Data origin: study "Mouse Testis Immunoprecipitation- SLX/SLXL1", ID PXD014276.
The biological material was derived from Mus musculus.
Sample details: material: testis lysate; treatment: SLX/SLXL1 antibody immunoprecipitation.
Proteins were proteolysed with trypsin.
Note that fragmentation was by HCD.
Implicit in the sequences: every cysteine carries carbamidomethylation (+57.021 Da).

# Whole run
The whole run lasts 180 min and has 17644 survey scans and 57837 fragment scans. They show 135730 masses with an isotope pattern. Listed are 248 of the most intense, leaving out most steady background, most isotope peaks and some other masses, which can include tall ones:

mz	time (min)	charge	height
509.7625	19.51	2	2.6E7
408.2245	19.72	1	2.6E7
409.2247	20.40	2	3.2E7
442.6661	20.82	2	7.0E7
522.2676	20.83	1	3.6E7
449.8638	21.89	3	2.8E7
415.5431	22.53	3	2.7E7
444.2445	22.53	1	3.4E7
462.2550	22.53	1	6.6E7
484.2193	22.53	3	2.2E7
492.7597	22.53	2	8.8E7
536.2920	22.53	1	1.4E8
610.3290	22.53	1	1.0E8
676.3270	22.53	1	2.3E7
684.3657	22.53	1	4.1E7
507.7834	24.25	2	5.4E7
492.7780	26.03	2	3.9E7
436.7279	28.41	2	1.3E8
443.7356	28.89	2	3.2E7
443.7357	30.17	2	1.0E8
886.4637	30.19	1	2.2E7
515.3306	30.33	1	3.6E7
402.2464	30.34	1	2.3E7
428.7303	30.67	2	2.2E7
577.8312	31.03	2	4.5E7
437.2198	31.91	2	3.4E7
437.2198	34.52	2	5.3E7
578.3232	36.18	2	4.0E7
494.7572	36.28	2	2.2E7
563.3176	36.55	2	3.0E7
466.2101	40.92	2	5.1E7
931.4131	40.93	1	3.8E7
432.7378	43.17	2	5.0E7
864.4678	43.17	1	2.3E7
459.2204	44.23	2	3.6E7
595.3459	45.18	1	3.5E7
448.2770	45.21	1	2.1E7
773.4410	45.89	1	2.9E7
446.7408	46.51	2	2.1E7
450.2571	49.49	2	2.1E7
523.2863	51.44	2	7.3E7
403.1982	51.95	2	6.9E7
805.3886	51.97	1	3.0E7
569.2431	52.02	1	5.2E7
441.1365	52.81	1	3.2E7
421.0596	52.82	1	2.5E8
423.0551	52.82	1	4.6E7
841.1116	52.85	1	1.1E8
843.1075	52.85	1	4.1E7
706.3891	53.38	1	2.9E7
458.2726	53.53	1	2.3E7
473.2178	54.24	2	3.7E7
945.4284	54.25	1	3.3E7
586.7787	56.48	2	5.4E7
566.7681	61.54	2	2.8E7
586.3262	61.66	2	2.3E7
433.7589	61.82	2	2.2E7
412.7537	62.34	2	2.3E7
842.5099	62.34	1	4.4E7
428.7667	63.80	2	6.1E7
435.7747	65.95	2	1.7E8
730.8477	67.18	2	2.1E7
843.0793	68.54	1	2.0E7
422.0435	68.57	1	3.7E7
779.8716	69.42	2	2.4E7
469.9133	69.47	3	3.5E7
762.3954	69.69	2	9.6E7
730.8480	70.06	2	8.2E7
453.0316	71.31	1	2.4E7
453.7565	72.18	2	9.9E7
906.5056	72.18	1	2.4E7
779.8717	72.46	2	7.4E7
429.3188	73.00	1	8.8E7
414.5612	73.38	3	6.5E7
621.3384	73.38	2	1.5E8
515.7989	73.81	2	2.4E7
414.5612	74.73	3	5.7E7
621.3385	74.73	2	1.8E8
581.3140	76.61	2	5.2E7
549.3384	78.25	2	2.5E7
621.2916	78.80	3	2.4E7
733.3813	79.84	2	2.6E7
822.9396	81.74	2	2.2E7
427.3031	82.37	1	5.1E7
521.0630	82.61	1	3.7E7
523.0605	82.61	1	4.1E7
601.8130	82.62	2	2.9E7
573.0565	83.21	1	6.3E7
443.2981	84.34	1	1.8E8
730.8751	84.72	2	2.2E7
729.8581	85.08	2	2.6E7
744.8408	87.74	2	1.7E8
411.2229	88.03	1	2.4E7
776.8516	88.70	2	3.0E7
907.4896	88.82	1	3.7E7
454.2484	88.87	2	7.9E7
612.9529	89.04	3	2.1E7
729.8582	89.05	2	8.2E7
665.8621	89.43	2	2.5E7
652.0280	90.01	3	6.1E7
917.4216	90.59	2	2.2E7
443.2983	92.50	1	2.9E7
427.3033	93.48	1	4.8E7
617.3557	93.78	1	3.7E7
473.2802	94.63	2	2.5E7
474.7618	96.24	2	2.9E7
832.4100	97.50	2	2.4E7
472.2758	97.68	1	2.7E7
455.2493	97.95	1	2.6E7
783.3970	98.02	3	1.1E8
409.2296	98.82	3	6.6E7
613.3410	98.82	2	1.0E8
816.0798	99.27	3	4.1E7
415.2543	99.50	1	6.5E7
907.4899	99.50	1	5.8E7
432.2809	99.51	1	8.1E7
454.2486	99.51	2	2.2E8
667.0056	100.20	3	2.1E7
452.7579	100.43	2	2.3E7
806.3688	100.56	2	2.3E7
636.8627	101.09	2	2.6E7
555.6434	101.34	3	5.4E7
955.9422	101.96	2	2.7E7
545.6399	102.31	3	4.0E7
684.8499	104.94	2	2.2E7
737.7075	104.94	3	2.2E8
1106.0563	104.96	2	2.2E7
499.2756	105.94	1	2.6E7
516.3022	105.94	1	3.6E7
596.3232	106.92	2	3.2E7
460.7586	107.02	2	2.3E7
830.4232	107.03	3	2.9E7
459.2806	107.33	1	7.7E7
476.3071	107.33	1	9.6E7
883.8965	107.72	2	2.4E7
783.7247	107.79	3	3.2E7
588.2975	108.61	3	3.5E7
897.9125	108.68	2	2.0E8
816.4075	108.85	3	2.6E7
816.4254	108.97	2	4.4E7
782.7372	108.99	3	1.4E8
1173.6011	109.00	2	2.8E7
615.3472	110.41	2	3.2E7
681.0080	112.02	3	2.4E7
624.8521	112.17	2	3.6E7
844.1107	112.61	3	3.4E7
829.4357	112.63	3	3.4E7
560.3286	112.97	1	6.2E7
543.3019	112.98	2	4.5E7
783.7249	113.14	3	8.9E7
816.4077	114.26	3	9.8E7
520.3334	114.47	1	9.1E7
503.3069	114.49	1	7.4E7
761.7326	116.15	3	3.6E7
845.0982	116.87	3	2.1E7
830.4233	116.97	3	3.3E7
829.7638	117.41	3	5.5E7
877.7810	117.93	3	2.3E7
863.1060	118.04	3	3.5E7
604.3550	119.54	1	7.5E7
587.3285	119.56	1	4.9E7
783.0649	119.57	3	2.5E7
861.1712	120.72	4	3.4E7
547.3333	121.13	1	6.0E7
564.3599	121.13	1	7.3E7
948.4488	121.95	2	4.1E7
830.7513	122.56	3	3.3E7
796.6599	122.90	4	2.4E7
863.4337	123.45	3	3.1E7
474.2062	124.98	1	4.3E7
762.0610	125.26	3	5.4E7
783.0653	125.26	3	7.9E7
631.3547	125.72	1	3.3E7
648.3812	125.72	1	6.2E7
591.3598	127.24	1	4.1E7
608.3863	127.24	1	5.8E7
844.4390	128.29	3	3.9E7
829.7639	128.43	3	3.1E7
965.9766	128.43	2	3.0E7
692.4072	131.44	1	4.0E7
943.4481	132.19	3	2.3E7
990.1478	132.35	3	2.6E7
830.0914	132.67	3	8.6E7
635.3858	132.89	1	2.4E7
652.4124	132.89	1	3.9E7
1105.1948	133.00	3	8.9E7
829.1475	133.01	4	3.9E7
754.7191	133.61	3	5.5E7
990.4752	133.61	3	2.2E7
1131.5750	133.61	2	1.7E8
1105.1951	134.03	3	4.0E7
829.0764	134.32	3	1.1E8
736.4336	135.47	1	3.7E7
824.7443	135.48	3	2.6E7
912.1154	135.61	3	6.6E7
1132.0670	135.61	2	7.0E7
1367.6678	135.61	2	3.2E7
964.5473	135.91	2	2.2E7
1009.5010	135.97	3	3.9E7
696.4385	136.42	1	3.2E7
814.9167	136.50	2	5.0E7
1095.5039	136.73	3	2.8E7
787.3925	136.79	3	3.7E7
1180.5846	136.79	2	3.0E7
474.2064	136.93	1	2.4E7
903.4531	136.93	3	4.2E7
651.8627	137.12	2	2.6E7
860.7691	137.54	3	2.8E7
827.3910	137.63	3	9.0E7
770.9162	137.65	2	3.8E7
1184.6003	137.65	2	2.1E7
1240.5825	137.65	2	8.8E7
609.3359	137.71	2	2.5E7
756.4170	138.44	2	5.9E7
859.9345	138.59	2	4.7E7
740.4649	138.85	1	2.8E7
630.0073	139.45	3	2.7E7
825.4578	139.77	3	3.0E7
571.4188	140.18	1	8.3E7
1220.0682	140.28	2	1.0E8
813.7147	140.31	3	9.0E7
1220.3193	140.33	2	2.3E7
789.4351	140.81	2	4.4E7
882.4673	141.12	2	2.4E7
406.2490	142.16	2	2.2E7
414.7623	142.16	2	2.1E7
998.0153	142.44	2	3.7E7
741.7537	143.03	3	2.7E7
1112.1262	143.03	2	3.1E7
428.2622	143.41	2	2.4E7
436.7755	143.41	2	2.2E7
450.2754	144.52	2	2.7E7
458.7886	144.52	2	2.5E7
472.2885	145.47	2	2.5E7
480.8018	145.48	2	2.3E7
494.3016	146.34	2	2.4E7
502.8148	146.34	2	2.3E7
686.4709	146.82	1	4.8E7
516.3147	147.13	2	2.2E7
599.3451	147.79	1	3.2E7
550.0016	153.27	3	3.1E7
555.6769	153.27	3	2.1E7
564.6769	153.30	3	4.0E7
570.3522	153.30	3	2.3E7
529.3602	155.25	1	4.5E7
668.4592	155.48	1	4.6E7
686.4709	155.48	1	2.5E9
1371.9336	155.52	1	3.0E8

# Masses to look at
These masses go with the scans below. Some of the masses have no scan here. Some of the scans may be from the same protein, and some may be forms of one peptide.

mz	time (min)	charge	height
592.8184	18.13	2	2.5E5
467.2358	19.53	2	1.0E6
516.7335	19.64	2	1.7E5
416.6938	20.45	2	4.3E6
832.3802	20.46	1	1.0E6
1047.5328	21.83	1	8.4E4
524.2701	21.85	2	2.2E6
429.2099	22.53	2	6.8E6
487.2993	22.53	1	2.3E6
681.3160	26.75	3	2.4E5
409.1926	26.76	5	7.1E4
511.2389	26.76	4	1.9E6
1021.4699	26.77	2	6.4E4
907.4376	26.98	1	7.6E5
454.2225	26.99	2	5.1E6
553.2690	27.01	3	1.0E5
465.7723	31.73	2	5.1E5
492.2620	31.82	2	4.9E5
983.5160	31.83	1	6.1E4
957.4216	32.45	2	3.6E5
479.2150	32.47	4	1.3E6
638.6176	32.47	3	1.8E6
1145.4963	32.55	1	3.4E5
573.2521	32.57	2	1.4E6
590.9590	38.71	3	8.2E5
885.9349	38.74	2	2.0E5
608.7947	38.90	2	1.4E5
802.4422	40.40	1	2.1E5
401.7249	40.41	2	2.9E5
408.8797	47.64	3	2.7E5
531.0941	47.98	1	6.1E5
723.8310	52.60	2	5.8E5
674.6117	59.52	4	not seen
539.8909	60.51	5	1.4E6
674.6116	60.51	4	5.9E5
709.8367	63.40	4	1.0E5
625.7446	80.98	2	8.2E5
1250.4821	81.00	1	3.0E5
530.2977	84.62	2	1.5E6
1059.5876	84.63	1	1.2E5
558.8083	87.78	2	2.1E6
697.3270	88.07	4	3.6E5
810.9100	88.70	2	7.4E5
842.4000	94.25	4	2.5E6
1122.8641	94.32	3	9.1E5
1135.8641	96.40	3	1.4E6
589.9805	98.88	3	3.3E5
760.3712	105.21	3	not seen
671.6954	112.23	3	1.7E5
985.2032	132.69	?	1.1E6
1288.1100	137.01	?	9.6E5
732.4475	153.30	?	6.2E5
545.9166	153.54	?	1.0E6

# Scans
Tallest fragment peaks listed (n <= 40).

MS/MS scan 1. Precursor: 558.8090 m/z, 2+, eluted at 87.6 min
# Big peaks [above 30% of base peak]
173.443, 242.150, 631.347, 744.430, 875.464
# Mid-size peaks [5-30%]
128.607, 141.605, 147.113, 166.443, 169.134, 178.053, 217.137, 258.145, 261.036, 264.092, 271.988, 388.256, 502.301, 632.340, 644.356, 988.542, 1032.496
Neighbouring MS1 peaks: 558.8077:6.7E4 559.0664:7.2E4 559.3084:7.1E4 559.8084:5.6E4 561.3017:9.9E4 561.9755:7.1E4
Assigned peaks:
744.430 y6
875.464 y7
631.347 y5
242.150 b3
502.301 y4
988.542 y8
258.145 y2-NH3
388.256 y3
147.113 y1
Suggested sequence: GALMLENLQK (confidence 0.99)

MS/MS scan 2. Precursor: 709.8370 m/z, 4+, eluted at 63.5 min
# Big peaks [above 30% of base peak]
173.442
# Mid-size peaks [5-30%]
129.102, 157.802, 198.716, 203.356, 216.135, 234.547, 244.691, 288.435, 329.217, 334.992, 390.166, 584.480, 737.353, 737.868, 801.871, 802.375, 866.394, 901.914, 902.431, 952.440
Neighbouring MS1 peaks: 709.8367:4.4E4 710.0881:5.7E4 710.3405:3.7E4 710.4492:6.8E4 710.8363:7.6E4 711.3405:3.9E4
Assigned peaks:
866.394 y14++
952.440 y16++
802.375 y13++ iso1
901.914 y15++
801.871 y13++
216.135 b2
737.353 y12++
390.166 internal-PEY
329.217 b3
Suggested sequence: SKLPEYSQTAEEEEDQETPSRNLR (confidence 0.90)

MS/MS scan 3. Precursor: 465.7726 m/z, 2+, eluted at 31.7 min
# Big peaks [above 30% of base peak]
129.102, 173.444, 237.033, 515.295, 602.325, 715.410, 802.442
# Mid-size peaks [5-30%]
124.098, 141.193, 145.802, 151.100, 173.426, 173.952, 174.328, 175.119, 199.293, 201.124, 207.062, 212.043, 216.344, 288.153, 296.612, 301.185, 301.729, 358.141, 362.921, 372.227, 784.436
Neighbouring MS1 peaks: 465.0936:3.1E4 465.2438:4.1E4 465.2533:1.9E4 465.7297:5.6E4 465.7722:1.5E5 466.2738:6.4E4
Assigned peaks:
802.442 y8
515.295 y5
715.410 y7
602.325 y6
175.119 y1
784.436 y8-H2O
201.124 internal-SL
288.153 internal-SLS
Suggested sequence: KSLSPGVSR (confidence 0.99)

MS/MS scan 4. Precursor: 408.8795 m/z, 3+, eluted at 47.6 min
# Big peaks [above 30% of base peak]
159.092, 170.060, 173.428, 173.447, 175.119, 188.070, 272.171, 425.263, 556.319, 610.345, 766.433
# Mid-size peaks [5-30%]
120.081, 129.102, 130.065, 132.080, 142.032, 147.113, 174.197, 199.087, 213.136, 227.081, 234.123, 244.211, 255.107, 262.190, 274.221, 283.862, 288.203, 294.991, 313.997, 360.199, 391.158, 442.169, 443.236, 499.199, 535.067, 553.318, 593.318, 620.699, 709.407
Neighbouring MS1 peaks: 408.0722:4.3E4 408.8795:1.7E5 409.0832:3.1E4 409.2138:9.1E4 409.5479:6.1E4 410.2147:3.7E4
Assigned peaks:
610.345 y5
159.092 imm(W)
766.433 y7
175.119 y1
425.263 y3
593.318 y5-NH3
288.203 y2
499.199 b5-NH3
553.318 y4
709.407 y6
442.169 b4-NH3
213.136 y3++
Suggested sequence: WGSQGVGQHLR (confidence 0.99)

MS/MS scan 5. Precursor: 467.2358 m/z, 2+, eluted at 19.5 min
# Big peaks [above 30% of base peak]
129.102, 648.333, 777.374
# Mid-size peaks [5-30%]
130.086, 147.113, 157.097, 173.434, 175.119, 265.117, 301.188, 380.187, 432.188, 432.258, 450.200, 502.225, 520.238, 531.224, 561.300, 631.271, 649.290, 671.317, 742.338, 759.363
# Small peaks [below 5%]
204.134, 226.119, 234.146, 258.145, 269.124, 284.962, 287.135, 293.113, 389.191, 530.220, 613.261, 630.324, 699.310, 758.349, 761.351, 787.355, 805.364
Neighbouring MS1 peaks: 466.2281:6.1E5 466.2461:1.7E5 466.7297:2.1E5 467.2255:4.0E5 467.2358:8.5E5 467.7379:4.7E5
Assigned peaks:
129.102 a2
777.374 y6
648.333 y5
759.363 y6-H2O
157.097 b2
380.187 y6-H2O++
147.113 y1
130.086 y1-NH3
432.258 y3
502.225 internal-ESER
561.300 y4
389.191 y6++
630.324 y5-H2O
258.145 a3
787.355 b7
Suggested sequence: GVESEREK (confidence 0.99)

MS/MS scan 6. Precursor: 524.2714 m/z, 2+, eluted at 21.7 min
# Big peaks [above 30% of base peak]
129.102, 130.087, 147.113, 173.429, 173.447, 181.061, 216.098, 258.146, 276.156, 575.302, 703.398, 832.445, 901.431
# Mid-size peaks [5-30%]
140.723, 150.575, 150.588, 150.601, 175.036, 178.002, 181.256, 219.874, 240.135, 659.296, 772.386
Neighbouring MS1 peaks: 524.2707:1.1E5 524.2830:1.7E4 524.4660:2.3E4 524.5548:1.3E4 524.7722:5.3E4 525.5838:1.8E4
Assigned peaks:
129.102 y1-H2O
575.302 y5
832.445 y7
703.398 y6
216.098 b2
147.113 y1
130.087 y1-NH3
276.156 y2
258.146 y2-H2O
901.431 b8
772.386 b7
659.296 b6
Suggested sequence: SQEKGELEK (confidence 0.99)

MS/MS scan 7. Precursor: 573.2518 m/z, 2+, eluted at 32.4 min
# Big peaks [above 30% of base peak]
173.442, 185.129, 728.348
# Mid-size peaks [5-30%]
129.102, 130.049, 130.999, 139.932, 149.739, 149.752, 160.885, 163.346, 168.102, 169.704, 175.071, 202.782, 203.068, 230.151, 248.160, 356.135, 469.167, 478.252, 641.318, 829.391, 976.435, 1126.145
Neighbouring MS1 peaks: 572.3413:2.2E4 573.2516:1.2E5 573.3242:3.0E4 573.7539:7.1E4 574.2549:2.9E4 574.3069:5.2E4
Assigned peaks:
728.348 y6
248.160 y2
478.252 y4
641.318 y5
175.071 a2
829.391 y7
203.068 b2
129.102 y1-H2O
230.151 y2-H2O
Suggested sequence: DSNTSYTETK (confidence 0.99)

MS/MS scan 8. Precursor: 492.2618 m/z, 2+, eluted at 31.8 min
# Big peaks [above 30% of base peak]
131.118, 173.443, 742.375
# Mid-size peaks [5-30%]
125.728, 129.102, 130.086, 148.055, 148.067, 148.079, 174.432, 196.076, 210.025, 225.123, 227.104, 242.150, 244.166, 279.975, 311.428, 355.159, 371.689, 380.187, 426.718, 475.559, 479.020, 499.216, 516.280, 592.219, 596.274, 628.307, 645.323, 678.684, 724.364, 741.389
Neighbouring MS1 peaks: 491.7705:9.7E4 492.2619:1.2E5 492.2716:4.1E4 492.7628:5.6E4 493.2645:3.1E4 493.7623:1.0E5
Assigned peaks:
742.375 y7
242.150 b2
371.689 y7++
225.123 b2-NH3
724.364 y7-H2O
516.280 y5
129.102 y1-H2O
244.166 y2
355.159 internal-QPE
645.323 y6
499.216 internal-PEQGS
426.718 y8-H2O++
227.104 internal-PE
130.086 y1-NH3
Suggested sequence: LQPEQGSPK (confidence 0.99)

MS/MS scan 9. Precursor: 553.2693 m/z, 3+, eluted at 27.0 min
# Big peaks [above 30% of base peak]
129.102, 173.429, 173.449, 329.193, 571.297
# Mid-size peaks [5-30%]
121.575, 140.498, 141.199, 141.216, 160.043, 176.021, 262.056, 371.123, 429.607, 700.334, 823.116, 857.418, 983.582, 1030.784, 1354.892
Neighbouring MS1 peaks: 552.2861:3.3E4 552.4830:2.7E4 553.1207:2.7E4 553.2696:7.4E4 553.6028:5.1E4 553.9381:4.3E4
Assigned peaks:
571.297 y6
329.193 y3
857.418 b9
700.334 y7
Suggested sequence: KGVQAGNSDTEGGQPGR (confidence 0.90)

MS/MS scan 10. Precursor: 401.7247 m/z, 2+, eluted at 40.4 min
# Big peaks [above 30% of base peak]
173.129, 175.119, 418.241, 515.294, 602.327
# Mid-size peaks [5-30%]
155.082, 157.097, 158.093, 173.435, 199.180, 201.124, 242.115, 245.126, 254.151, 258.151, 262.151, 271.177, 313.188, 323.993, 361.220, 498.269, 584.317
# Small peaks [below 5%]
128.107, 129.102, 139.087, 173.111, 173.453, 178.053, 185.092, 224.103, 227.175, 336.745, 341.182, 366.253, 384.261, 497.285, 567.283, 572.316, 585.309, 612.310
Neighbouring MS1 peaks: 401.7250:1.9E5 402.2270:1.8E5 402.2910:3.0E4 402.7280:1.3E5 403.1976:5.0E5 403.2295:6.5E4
Against scan 3, the neutral mass is about 128.10 Da lighter. Recurring here: that scan's y1, y5 and y6.
Assigned peaks:
173.129 a2
515.294 y5
602.327 y6
418.241 y4
175.119 y1
258.151 y5++
201.124 b2
361.220 y3
155.082 internal-PG
157.097 internal-GV
262.151 y2
245.126 y2-NH3
498.269 y5-NH3
158.093 y1-NH3
242.115 internal-SPG
584.317 y6-H2O
254.151 internal-PGV
341.182 internal-SPGV
185.092 internal-SP
497.285 y5-H2O
224.103 internal-SPG-H2O
129.102 internal-GV-CO
Suggested sequence: SLSPGVSR (confidence 0.99)

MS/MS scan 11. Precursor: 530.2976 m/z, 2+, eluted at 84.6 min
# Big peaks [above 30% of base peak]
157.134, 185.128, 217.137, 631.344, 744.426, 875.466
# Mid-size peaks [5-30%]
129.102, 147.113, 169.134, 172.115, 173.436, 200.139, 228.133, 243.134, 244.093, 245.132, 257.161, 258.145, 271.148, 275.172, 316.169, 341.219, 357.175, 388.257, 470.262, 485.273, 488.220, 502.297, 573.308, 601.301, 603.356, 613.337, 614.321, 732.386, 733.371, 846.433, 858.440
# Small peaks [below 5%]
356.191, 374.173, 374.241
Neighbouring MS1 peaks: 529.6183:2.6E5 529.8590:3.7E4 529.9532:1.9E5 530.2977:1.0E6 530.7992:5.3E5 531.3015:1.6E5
Against scan 1, this peptide measures about 57.02 Da lighter. Shared peaks include scan 1's y1, y3, y4, y5, y6 and y7. Moved by the same mass: that scan's b3 to 185.128 (b2 here).
Assigned peaks:
157.134 a2
875.466 y7
744.426 y6
631.344 y5
185.128 b2
217.137 internal-LM-CO
502.297 y4
200.139 internal-NL-CO
357.175 internal-LEN
275.172 y2
228.133 internal-NL
316.169 b3
258.145 y2-NH3
388.257 y3
488.220 internal-MLEN
257.161 y2-H2O
613.337 y5-H2O
245.132 internal-LM
485.273 y4-NH3
858.440 y7-NH3
129.102 y1-H2O
147.113 y1
470.262 internal-LENL
244.093 internal-EN
614.321 y5-NH3
243.134 internal-LE
356.191 internal-NLQ
374.173 internal-MLE
Suggested sequence: ALMLENLQK (confidence 0.99)

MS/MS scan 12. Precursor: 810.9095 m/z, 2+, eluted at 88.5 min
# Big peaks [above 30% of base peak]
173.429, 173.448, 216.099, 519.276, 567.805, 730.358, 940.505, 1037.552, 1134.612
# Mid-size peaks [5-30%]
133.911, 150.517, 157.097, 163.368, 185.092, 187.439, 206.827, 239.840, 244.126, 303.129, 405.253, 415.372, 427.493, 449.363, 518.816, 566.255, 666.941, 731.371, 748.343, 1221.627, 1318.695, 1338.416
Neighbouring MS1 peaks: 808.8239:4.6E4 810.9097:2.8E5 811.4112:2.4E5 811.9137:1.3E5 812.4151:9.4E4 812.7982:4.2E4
Assigned peaks:
567.805 y10++
1134.612 y10
1037.552 y9
519.276 y9++
940.505 y8
730.358 y6
216.099 b2
1318.695 y12
185.092 internal-SP
405.253 internal-PPPL
303.129 b3
1221.627 y11
157.097 internal-SP-CO
566.255 b6-H2O
Suggested sequence: SQSPSPPPLPEDLEK (confidence 0.99)

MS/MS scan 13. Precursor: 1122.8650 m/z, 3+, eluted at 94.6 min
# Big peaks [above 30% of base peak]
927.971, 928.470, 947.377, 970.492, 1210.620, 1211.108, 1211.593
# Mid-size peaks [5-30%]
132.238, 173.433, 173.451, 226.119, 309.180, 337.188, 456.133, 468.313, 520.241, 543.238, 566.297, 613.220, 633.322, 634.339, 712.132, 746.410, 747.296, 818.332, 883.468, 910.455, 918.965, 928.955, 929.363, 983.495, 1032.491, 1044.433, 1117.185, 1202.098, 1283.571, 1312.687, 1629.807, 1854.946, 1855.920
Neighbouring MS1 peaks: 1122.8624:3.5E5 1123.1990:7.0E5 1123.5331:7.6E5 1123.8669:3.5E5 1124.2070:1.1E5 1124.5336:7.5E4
Assigned peaks:
947.377 b8
1210.620 y22++
928.470 y16++ iso1
927.971 y16++
970.492 y8
883.468 y7
746.410 y6
1202.098 y22-NH3++
818.332 b7
226.119 internal-QP
1854.946 y16
566.297 internal-PPAATQ
747.296 b6
1044.433 b9
633.322 y5
983.495 y17-NH3++
520.241 y4
337.188 internal-PPAA
1312.687 y11
929.363 b8-H2O
1629.807 y14
918.965 y16-H2O++
1283.571 b12
1117.185 parent-NH3+++
Suggested sequence: KCEAEEAEPPAATQPQTSETQISHLLESER (confidence 0.90)

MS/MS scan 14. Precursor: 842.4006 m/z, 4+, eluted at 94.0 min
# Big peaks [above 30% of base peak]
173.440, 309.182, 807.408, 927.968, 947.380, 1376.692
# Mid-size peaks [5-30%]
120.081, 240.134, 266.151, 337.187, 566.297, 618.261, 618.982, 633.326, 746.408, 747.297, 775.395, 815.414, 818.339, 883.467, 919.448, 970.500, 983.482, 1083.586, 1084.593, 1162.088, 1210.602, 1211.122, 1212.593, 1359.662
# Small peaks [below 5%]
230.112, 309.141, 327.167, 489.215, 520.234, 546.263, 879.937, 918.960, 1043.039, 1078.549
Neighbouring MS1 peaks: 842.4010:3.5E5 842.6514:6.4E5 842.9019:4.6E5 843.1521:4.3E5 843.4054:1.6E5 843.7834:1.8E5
The same neutral mass as scan 13, in a different charge state. Recurring here: scan 13's b8, y4, y5, y6, y7, y8, y16++ and y22++.
Assigned peaks:
927.968 y16++
947.380 b8
807.408 y22+++
970.500 y8
818.339 b7
566.297 internal-PPAATQ
1162.088 y21++
633.326 y5
883.467 y7
815.414 y14++
618.982 y16+++
919.448 y16-NH3++
1210.602 y22++
266.151 internal-PPA
747.297 b6
746.408 y6
1084.593 y9 iso1
240.134 internal-PAA
983.482 y17-NH3++
337.187 internal-PPAA
618.261 b5
1083.586 y9
918.960 y16-H2O++
520.234 y4
489.215 b4
327.167 internal-TQP
Suggested sequence: KCEAEEAEPPAATQPQTSETQISHLLESER (confidence 0.90)

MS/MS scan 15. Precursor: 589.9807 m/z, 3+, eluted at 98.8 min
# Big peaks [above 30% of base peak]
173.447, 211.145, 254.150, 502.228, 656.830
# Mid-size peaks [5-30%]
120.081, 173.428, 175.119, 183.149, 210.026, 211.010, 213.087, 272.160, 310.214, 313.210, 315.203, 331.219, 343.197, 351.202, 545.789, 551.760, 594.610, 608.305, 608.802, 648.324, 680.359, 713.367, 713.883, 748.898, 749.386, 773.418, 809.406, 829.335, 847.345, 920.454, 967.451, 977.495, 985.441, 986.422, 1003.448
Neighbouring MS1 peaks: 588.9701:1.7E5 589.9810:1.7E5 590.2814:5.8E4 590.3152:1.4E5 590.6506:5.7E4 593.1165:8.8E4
Assigned peaks:
656.830 y11++
211.145 internal-IP
502.228 y8++
254.150 b3-H2O
343.197 b4
272.160 b3
1003.448 y8
183.149 internal-IP-CO
748.898 y13++
986.422 y8-NH3
985.441 y8-H2O
310.214 internal-PLV
713.367 y12++
331.219 y2
315.203 a4
608.802 y10++ iso1
551.760 y9++
608.305 y10++
648.324 y11-NH3++
175.119 y1
313.210 y2-H2O
Suggested sequence: ASLAIPLVPESEDDRR (confidence 0.99)

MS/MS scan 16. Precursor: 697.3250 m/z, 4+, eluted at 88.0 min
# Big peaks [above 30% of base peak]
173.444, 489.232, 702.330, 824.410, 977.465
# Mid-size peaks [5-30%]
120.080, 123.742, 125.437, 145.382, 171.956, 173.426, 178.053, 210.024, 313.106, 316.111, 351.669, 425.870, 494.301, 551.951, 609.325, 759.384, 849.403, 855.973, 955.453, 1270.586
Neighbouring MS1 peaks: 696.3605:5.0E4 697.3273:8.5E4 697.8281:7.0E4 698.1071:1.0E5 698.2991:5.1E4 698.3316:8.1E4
Assigned peaks:
489.232 b9++
702.330 b7
824.410 y7
977.465 b9
609.325 y5
955.453 y8
494.301 y4
1270.586 y11
425.870 b12+++
849.403 b8
351.669 b7++
120.080 imm(F)
Suggested sequence: HSTPHAAFQPNSQIGEEMSQN(+0.98)SFIK (confidence 0.90)

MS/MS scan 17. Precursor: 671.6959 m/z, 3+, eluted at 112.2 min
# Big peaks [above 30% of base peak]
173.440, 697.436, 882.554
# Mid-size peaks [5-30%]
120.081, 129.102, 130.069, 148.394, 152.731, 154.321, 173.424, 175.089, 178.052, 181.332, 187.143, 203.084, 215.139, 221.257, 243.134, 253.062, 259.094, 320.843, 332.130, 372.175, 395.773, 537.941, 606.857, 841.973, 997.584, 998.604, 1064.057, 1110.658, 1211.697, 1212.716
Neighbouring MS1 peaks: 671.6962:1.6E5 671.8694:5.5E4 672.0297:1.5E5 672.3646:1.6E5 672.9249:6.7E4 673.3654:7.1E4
Assigned peaks:
697.436 y6
882.554 y8
175.089 a2
997.584 y9
203.084 b2
1110.658 y10
1211.697 y11
332.130 b3
372.175 internal-ELE
Suggested sequence: MAELEEVTLDGKPLQALR (confidence 0.90)

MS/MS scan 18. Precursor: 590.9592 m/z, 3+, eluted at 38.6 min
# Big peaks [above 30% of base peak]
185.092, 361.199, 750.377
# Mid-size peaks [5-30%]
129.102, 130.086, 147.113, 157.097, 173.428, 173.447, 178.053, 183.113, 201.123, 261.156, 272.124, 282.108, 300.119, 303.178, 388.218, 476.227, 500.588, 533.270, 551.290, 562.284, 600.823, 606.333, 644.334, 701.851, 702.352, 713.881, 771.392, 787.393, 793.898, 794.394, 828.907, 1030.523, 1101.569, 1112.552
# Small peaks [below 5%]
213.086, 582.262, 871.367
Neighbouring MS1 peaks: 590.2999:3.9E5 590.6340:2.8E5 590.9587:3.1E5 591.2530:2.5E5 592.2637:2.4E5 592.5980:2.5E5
Assigned peaks:
750.377 y15++
185.092 b2
644.334 y13++
794.394 y16++ iso1
702.352 y14++ iso1
157.097 a2
701.851 y14++
793.898 y16++
388.218 y4
551.290 y11++
500.588 y15+++
1101.569 y11
129.102 y1-H2O
562.284 y6
272.124 b3
600.823 y12++
300.119 internal-SPD
130.086 y1-NH3
282.108 internal-SPD-H2O
787.393 y8
147.113 y1
1030.523 y10
213.086 internal-PD
Suggested sequence: SPSPDSVASRPQSSPGSK (confidence 0.99)

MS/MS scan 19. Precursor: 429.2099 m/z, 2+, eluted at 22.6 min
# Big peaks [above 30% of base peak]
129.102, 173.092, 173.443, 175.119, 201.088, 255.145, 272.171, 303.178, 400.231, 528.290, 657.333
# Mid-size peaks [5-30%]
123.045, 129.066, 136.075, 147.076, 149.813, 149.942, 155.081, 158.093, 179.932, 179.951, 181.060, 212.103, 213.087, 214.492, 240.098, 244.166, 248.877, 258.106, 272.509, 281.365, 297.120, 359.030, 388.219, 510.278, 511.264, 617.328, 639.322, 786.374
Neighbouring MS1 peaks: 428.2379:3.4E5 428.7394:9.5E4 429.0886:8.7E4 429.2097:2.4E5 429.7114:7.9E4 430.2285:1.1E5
Assigned peaks:
400.231 y4
657.333 y6
173.092 a2
528.290 y5
272.171 y2
255.145 y2-NH3
201.088 b2
175.119 y1
511.264 y5-NH3
129.066 internal-GA
639.322 y6-H2O
786.374 y7
158.093 y1-NH3
Suggested sequence: AEEQGAPR (confidence 0.99)

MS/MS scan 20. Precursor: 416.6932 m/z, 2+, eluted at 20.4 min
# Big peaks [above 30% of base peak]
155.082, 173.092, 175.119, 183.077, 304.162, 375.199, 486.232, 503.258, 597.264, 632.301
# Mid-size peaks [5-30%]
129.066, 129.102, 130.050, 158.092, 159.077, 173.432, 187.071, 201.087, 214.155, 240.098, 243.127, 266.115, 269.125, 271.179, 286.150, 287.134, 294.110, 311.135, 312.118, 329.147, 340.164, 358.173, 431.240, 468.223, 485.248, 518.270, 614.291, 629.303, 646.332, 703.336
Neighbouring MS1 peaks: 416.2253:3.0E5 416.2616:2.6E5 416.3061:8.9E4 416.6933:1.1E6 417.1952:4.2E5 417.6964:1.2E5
Assigned peaks:
175.119 y1
375.199 y3
503.258 y4
486.232 y4-NH3
632.301 y5
173.092 a2
183.077 b2-H2O
304.162 y2
614.291 y5-H2O
703.336 y6
158.092 y1-NH3
201.087 b2
312.118 b3-H2O
485.248 y4-H2O
311.135 internal-AEQ-H2O
286.150 y2-H2O
358.173 y3-NH3
287.134 y2-NH3
243.127 y4-H2O++
329.147 internal-AEQ
Suggested sequence: EAEQAER (confidence 0.99)

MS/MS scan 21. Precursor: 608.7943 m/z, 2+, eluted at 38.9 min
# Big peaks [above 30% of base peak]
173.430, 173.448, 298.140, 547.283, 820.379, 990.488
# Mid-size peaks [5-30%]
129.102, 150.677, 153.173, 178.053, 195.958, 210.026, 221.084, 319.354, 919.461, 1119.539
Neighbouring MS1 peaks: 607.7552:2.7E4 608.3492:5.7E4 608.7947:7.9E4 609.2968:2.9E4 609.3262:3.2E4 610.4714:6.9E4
Assigned peaks:
547.283 y5
820.379 y8
298.140 b3
990.488 y10
1119.539 y11
919.461 y9
Suggested sequence: PEAVGTDPSTSR (confidence 0.90)

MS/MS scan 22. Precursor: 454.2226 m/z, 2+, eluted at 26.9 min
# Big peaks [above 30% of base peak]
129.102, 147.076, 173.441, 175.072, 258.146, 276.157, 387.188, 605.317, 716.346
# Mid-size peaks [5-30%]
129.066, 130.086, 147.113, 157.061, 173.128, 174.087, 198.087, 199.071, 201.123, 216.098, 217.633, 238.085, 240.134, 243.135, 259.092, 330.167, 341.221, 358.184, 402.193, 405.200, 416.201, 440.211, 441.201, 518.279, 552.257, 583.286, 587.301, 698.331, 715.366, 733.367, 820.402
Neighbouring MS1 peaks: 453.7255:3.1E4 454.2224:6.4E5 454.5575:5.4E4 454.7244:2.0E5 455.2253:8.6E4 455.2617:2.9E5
Assigned peaks:
605.317 y5
716.346 y6-NH3
387.188 y3-H2O
276.157 y2
147.076 a2
258.146 y2-H2O
129.102 y1-H2O
175.072 b2
405.200 y3
147.113 y1
518.279 y4
733.367 y6
173.128 internal-SL-CO
820.402 y7
715.366 y6-H2O
216.098 internal-SQ
201.123 internal-SL
130.086 y1-NH3
198.087 internal-SQ-H2O
330.167 internal-SLE
259.092 internal-EE
243.135 internal-LE
358.184 y6-H2O++
587.301 y5-H2O
402.193 y7-NH3++
157.061 b2-H2O
Suggested sequence: SSQSLEEK (confidence 0.99)

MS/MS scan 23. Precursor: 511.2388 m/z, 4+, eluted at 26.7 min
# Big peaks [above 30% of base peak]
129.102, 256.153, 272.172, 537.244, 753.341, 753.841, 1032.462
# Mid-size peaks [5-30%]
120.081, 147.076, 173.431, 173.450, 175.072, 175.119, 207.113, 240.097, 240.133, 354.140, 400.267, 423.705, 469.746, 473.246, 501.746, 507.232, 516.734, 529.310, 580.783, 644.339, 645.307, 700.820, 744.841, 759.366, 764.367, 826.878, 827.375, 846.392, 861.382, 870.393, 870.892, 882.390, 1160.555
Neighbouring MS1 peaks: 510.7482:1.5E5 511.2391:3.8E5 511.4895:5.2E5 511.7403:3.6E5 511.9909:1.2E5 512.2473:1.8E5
Assigned peaks:
272.172 y2
753.341 b7
1032.462 y9
256.153 y4-H2O++
846.392 y7
827.375 y14++ iso1
644.339 y5
120.081 imm(F)
580.783 y10++
400.267 y3
516.734 y9++
529.310 y4
870.892 y15++ iso1
175.119 y1
826.878 y14++
870.393 y15++
759.366 y6
645.307 y11++
147.076 internal-SS-CO
882.390 b8
423.705 y7++
175.072 internal-SS
1160.555 y10
700.820 y12-H2O++
861.382 y15-H2O++
Suggested sequence: KSSSFSEEKGESDDEKPR (confidence 0.99)

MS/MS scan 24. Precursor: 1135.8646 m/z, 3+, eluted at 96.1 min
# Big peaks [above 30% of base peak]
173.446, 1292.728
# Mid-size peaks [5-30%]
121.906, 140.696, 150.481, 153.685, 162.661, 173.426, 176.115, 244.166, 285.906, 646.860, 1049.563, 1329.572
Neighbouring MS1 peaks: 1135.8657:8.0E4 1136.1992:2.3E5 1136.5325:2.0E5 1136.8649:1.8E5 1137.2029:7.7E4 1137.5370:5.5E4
Assigned peaks:
1292.728 y12
646.860 y12++
244.166 y2
Suggested sequence: DSNTSYTETKDPSCGQEAAAPSGPQLQVLEPK (confidence 0.60)

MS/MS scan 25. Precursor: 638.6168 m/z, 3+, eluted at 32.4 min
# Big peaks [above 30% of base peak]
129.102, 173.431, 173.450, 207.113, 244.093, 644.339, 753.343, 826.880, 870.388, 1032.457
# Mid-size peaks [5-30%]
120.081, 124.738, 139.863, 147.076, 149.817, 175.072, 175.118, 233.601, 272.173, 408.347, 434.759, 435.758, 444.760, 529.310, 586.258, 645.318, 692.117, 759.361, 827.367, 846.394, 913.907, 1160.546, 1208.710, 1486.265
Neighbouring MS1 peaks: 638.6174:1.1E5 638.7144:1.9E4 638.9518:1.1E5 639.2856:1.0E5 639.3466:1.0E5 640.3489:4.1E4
Relative to scan 23, the neutral mass is about 128.10 Da lighter. Shared peaks include that scan's y4, y5, y6, y7, y9, y10, y14++ and y15++.
Assigned peaks:
753.343 y13++
1032.457 y9
826.880 y14++
870.388 y15++
244.093 b3-H2O
644.339 y5
175.072 b2
846.394 y7
147.076 a2
1160.546 y10
272.173 y2
759.361 y6
529.310 y4
913.907 y16++
120.081 imm(F)
175.118 y1
Suggested sequence: SSSFSEEKGESDDEKPR (confidence 0.99)

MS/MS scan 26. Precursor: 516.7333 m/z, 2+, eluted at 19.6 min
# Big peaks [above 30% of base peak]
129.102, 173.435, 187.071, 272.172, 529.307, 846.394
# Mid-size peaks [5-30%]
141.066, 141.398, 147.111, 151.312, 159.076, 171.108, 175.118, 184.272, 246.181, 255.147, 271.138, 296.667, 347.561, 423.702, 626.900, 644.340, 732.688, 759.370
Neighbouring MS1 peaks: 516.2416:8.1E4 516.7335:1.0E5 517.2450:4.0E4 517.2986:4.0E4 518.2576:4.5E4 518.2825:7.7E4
Against scan 25, this peptide measures about 881.38 Da lighter. Shared peaks include that scan's y1, y2, y4, y5, y6 and y7.
Assigned peaks:
846.394 y7
272.172 y2
187.071 b2
529.307 y4
759.370 y6
644.340 y5
423.702 y7++
159.076 a2
175.118 y1
255.147 y2-NH3
Suggested sequence: GESDDEKPR (confidence 0.99)

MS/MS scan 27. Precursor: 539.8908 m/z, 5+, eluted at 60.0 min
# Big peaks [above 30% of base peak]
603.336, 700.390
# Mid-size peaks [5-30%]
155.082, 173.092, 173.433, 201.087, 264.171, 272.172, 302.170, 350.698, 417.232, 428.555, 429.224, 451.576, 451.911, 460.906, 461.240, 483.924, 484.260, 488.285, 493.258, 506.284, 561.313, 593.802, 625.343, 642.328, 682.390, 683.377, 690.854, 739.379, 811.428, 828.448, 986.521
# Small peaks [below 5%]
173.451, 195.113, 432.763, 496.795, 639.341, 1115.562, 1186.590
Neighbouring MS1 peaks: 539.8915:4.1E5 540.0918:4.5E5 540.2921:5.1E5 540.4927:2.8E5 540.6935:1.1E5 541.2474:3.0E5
Assigned peaks:
700.390 y6
603.336 y5
506.284 y4
173.092 a2
350.698 y6++
593.802 b11++
302.170 y5++
201.087 b2
811.428 y7-NH3
460.906 b13+++
461.240 b13+++ iso1
493.258 b14+++
828.448 y7
642.328 b12++
739.379 b14++
428.555 b12+++
272.172 y2
561.313 y10++
690.854 b13++
488.285 internal-PPPPV
429.224 internal-HPPP
195.113 internal-PP
1186.590 b11
Suggested sequence: AEEQGAPRPLHPPPPPPVQPPPHPR (confidence 0.90)

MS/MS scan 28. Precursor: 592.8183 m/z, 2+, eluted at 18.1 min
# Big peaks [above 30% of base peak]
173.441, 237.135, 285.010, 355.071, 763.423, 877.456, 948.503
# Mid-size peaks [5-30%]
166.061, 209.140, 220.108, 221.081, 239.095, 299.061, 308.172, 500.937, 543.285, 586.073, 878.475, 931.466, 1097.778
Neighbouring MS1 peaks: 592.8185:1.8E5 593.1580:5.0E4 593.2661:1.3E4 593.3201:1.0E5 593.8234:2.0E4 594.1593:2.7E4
Assigned peaks:
948.503 y8
763.423 y6
237.135 b2
543.285 y9++
308.172 b3
209.140 a2
Suggested sequence: VHANPHERPK (confidence 0.90)

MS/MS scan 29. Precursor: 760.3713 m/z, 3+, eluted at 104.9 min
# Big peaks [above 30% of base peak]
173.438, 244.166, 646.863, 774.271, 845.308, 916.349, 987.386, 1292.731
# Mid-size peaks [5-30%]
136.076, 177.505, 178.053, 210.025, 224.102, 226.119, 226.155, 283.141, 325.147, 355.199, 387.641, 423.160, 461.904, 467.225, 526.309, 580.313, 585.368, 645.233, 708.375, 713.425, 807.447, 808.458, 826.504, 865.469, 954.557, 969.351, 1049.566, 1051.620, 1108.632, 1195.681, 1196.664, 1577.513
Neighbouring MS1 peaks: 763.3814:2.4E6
Assigned peaks:
916.349 b9
244.166 y2
987.386 b10
774.271 b7
646.863 y12++
845.308 b8
1292.731 y12
1051.620 y9
355.199 y3-H2O
1108.632 y10
1195.681 y11
526.309 y9++
826.504 y7
645.233 b6
226.119 internal-PQ
585.368 y5
954.557 y8
283.141 internal-GPQ
226.155 y2-H2O
713.425 y6
467.225 internal-PSGPQ
580.313 internal-PSGPQL
Suggested sequence: DPSCGQEAAAPSGPQLQVLEPK (confidence 0.95)

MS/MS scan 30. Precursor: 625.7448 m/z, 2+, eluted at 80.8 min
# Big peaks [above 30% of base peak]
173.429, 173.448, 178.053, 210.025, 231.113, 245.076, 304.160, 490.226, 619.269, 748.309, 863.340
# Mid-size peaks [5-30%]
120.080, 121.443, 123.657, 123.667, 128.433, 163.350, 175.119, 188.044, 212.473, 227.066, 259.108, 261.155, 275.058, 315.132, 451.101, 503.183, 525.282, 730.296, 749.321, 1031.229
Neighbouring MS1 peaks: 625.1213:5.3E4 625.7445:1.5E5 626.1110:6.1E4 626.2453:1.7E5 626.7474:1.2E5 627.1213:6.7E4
Assigned peaks:
619.269 y5
490.226 y4
231.113 a2
863.340 y7
748.309 y6
245.076 internal-ED
304.160 y2
730.296 y6-H2O
259.108 b2
503.183 b4
120.080 imm(F)
175.119 y1
227.066 internal-ED-H2O
Suggested sequence: (-17.03)-QFEDEEGEER (confidence 0.99)

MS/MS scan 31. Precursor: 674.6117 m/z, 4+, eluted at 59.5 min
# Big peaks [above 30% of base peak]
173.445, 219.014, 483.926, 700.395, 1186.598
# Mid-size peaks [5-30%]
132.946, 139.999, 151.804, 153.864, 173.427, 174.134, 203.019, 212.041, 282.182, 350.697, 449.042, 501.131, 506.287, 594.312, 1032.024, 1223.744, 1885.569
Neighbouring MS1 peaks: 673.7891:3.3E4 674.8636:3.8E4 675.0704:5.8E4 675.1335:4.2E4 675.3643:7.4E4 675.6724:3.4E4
The same neutral mass as scan 27, in a different charge state. Shared peaks include that scan's b11, y4, y6 and y6++.
Assigned peaks:
700.395 y6
1186.598 b11
506.287 y4
350.697 y6++
Suggested sequence: AEEQGAPRPLHPPPPPPVQPPPHPR (confidence 0.60)

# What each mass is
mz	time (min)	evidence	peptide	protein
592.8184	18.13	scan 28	VHANPHERPK	Acin1
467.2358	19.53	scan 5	GVESEREK	Acin1
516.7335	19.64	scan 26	GESDDEKPR	Acin1
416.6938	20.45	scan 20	EAEQAER	Acin1
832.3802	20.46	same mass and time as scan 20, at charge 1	EAEQAER	Acin1
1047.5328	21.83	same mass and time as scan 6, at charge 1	SQEKGELEK	Acin1
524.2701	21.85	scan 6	SQEKGELEK	Acin1
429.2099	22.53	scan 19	AEEQGAPR	Acin1
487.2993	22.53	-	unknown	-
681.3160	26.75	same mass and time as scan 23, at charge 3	KSSSFSEEKGESDDEKPR	Acin1
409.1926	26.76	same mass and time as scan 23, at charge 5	KSSSFSEEKGESDDEKPR	Acin1
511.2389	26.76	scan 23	KSSSFSEEKGESDDEKPR	Acin1
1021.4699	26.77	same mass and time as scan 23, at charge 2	KSSSFSEEKGESDDEKPR	Acin1
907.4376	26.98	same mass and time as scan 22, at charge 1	SSQSLEEK	Acin1
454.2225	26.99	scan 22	SSQSLEEK	Acin1
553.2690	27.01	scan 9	KGVQAGNSDTEGGQPGR	Acin1
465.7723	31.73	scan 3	KSLSPGVSR	Acin1
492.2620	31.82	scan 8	LQPEQGSPK	Acin1
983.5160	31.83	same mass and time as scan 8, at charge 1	LQPEQGSPK	Acin1
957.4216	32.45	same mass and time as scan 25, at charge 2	SSSFSEEKGESDDEKPR	Acin1
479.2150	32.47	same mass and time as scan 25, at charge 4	SSSFSEEKGESDDEKPR	Acin1
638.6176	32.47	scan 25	SSSFSEEKGESDDEKPR	Acin1
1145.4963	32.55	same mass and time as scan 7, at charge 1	DSNTSYTETK	Acin1
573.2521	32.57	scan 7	DSNTSYTETK	Acin1
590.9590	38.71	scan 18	SPSPDSVASRPQSSPGSK	Acin1
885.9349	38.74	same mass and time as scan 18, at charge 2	SPSPDSVASRPQSSPGSK	Acin1
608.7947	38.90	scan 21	PEAVGTDPSTSR	Acin1
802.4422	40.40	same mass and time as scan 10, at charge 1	SLSPGVSR	Acin1
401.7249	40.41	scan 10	SLSPGVSR	Acin1
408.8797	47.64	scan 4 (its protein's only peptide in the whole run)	WGSQGVGQHLR	Rpgr (rests on one peptide)
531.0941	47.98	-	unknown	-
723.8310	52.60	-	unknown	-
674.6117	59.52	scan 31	AEEQGAPRPLHPPPPPPVQPPPHPR (uncertain)	Acin1, if the peptide is right
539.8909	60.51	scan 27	AEEQGAPRPLHPPPPPPVQPPPHPR	Acin1
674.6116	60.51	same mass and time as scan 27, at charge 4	AEEQGAPRPLHPPPPPPVQPPPHPR	Acin1
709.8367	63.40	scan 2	SKLPEYSQTAEEEEDQETPSRNLR	Acin1
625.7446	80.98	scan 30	(-17.03)-QFEDEEGEER	Acin1
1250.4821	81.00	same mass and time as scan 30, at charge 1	(-17.03)-QFEDEEGEER	Acin1
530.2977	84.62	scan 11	ALMLENLQK	Acin1
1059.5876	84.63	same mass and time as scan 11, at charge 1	ALMLENLQK	Acin1
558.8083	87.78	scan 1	GALMLENLQK	Acin1
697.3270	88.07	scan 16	HSTPHAAFQPNSQIGEEMSQN(+0.98)SFIK	Acin1
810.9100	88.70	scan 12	SQSPSPPPLPEDLEK	Acin1
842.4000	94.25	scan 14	KCEAEEAEPPAATQPQTSETQISHLLESER	Acin1
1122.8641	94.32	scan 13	KCEAEEAEPPAATQPQTSETQISHLLESER	Acin1
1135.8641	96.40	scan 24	DSNTSYTETKDPSCGQEAAAPSGPQLQVLEPK (uncertain)	Acin1, if the peptide is right
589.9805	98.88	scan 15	ASLAIPLVPESEDDRR	Yju2b
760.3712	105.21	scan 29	DPSCGQEAAAPSGPQLQVLEPK	Acin1
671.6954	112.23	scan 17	MAELEEVTLDGKPLQALR	Acin1
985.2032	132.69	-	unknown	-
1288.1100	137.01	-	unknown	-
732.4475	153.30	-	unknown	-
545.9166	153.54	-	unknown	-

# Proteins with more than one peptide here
- Scans 1, 2, 3, 5, 6, 7, 8, 9, 10, 11, 12, 13, 14, 16, 17, 18, 19, 20, 21, 22, 23, 25, 26, 27, 28, 29 and 30: 26 peptides of Apoptotic chromatin condensation inducer in the nucleus (Acin1, Q9JIX8). These scans cover residues 46-57, 59-76, 104-138, 205-222, 236-259, 305-314, 332-340, 379-401, 518-525, 593-610, 619-628, 654-694, 723-761, 831-847, 1107-1131 and 1237-1243 of its 1338 residues. Scans 24 and 31 may belong here too.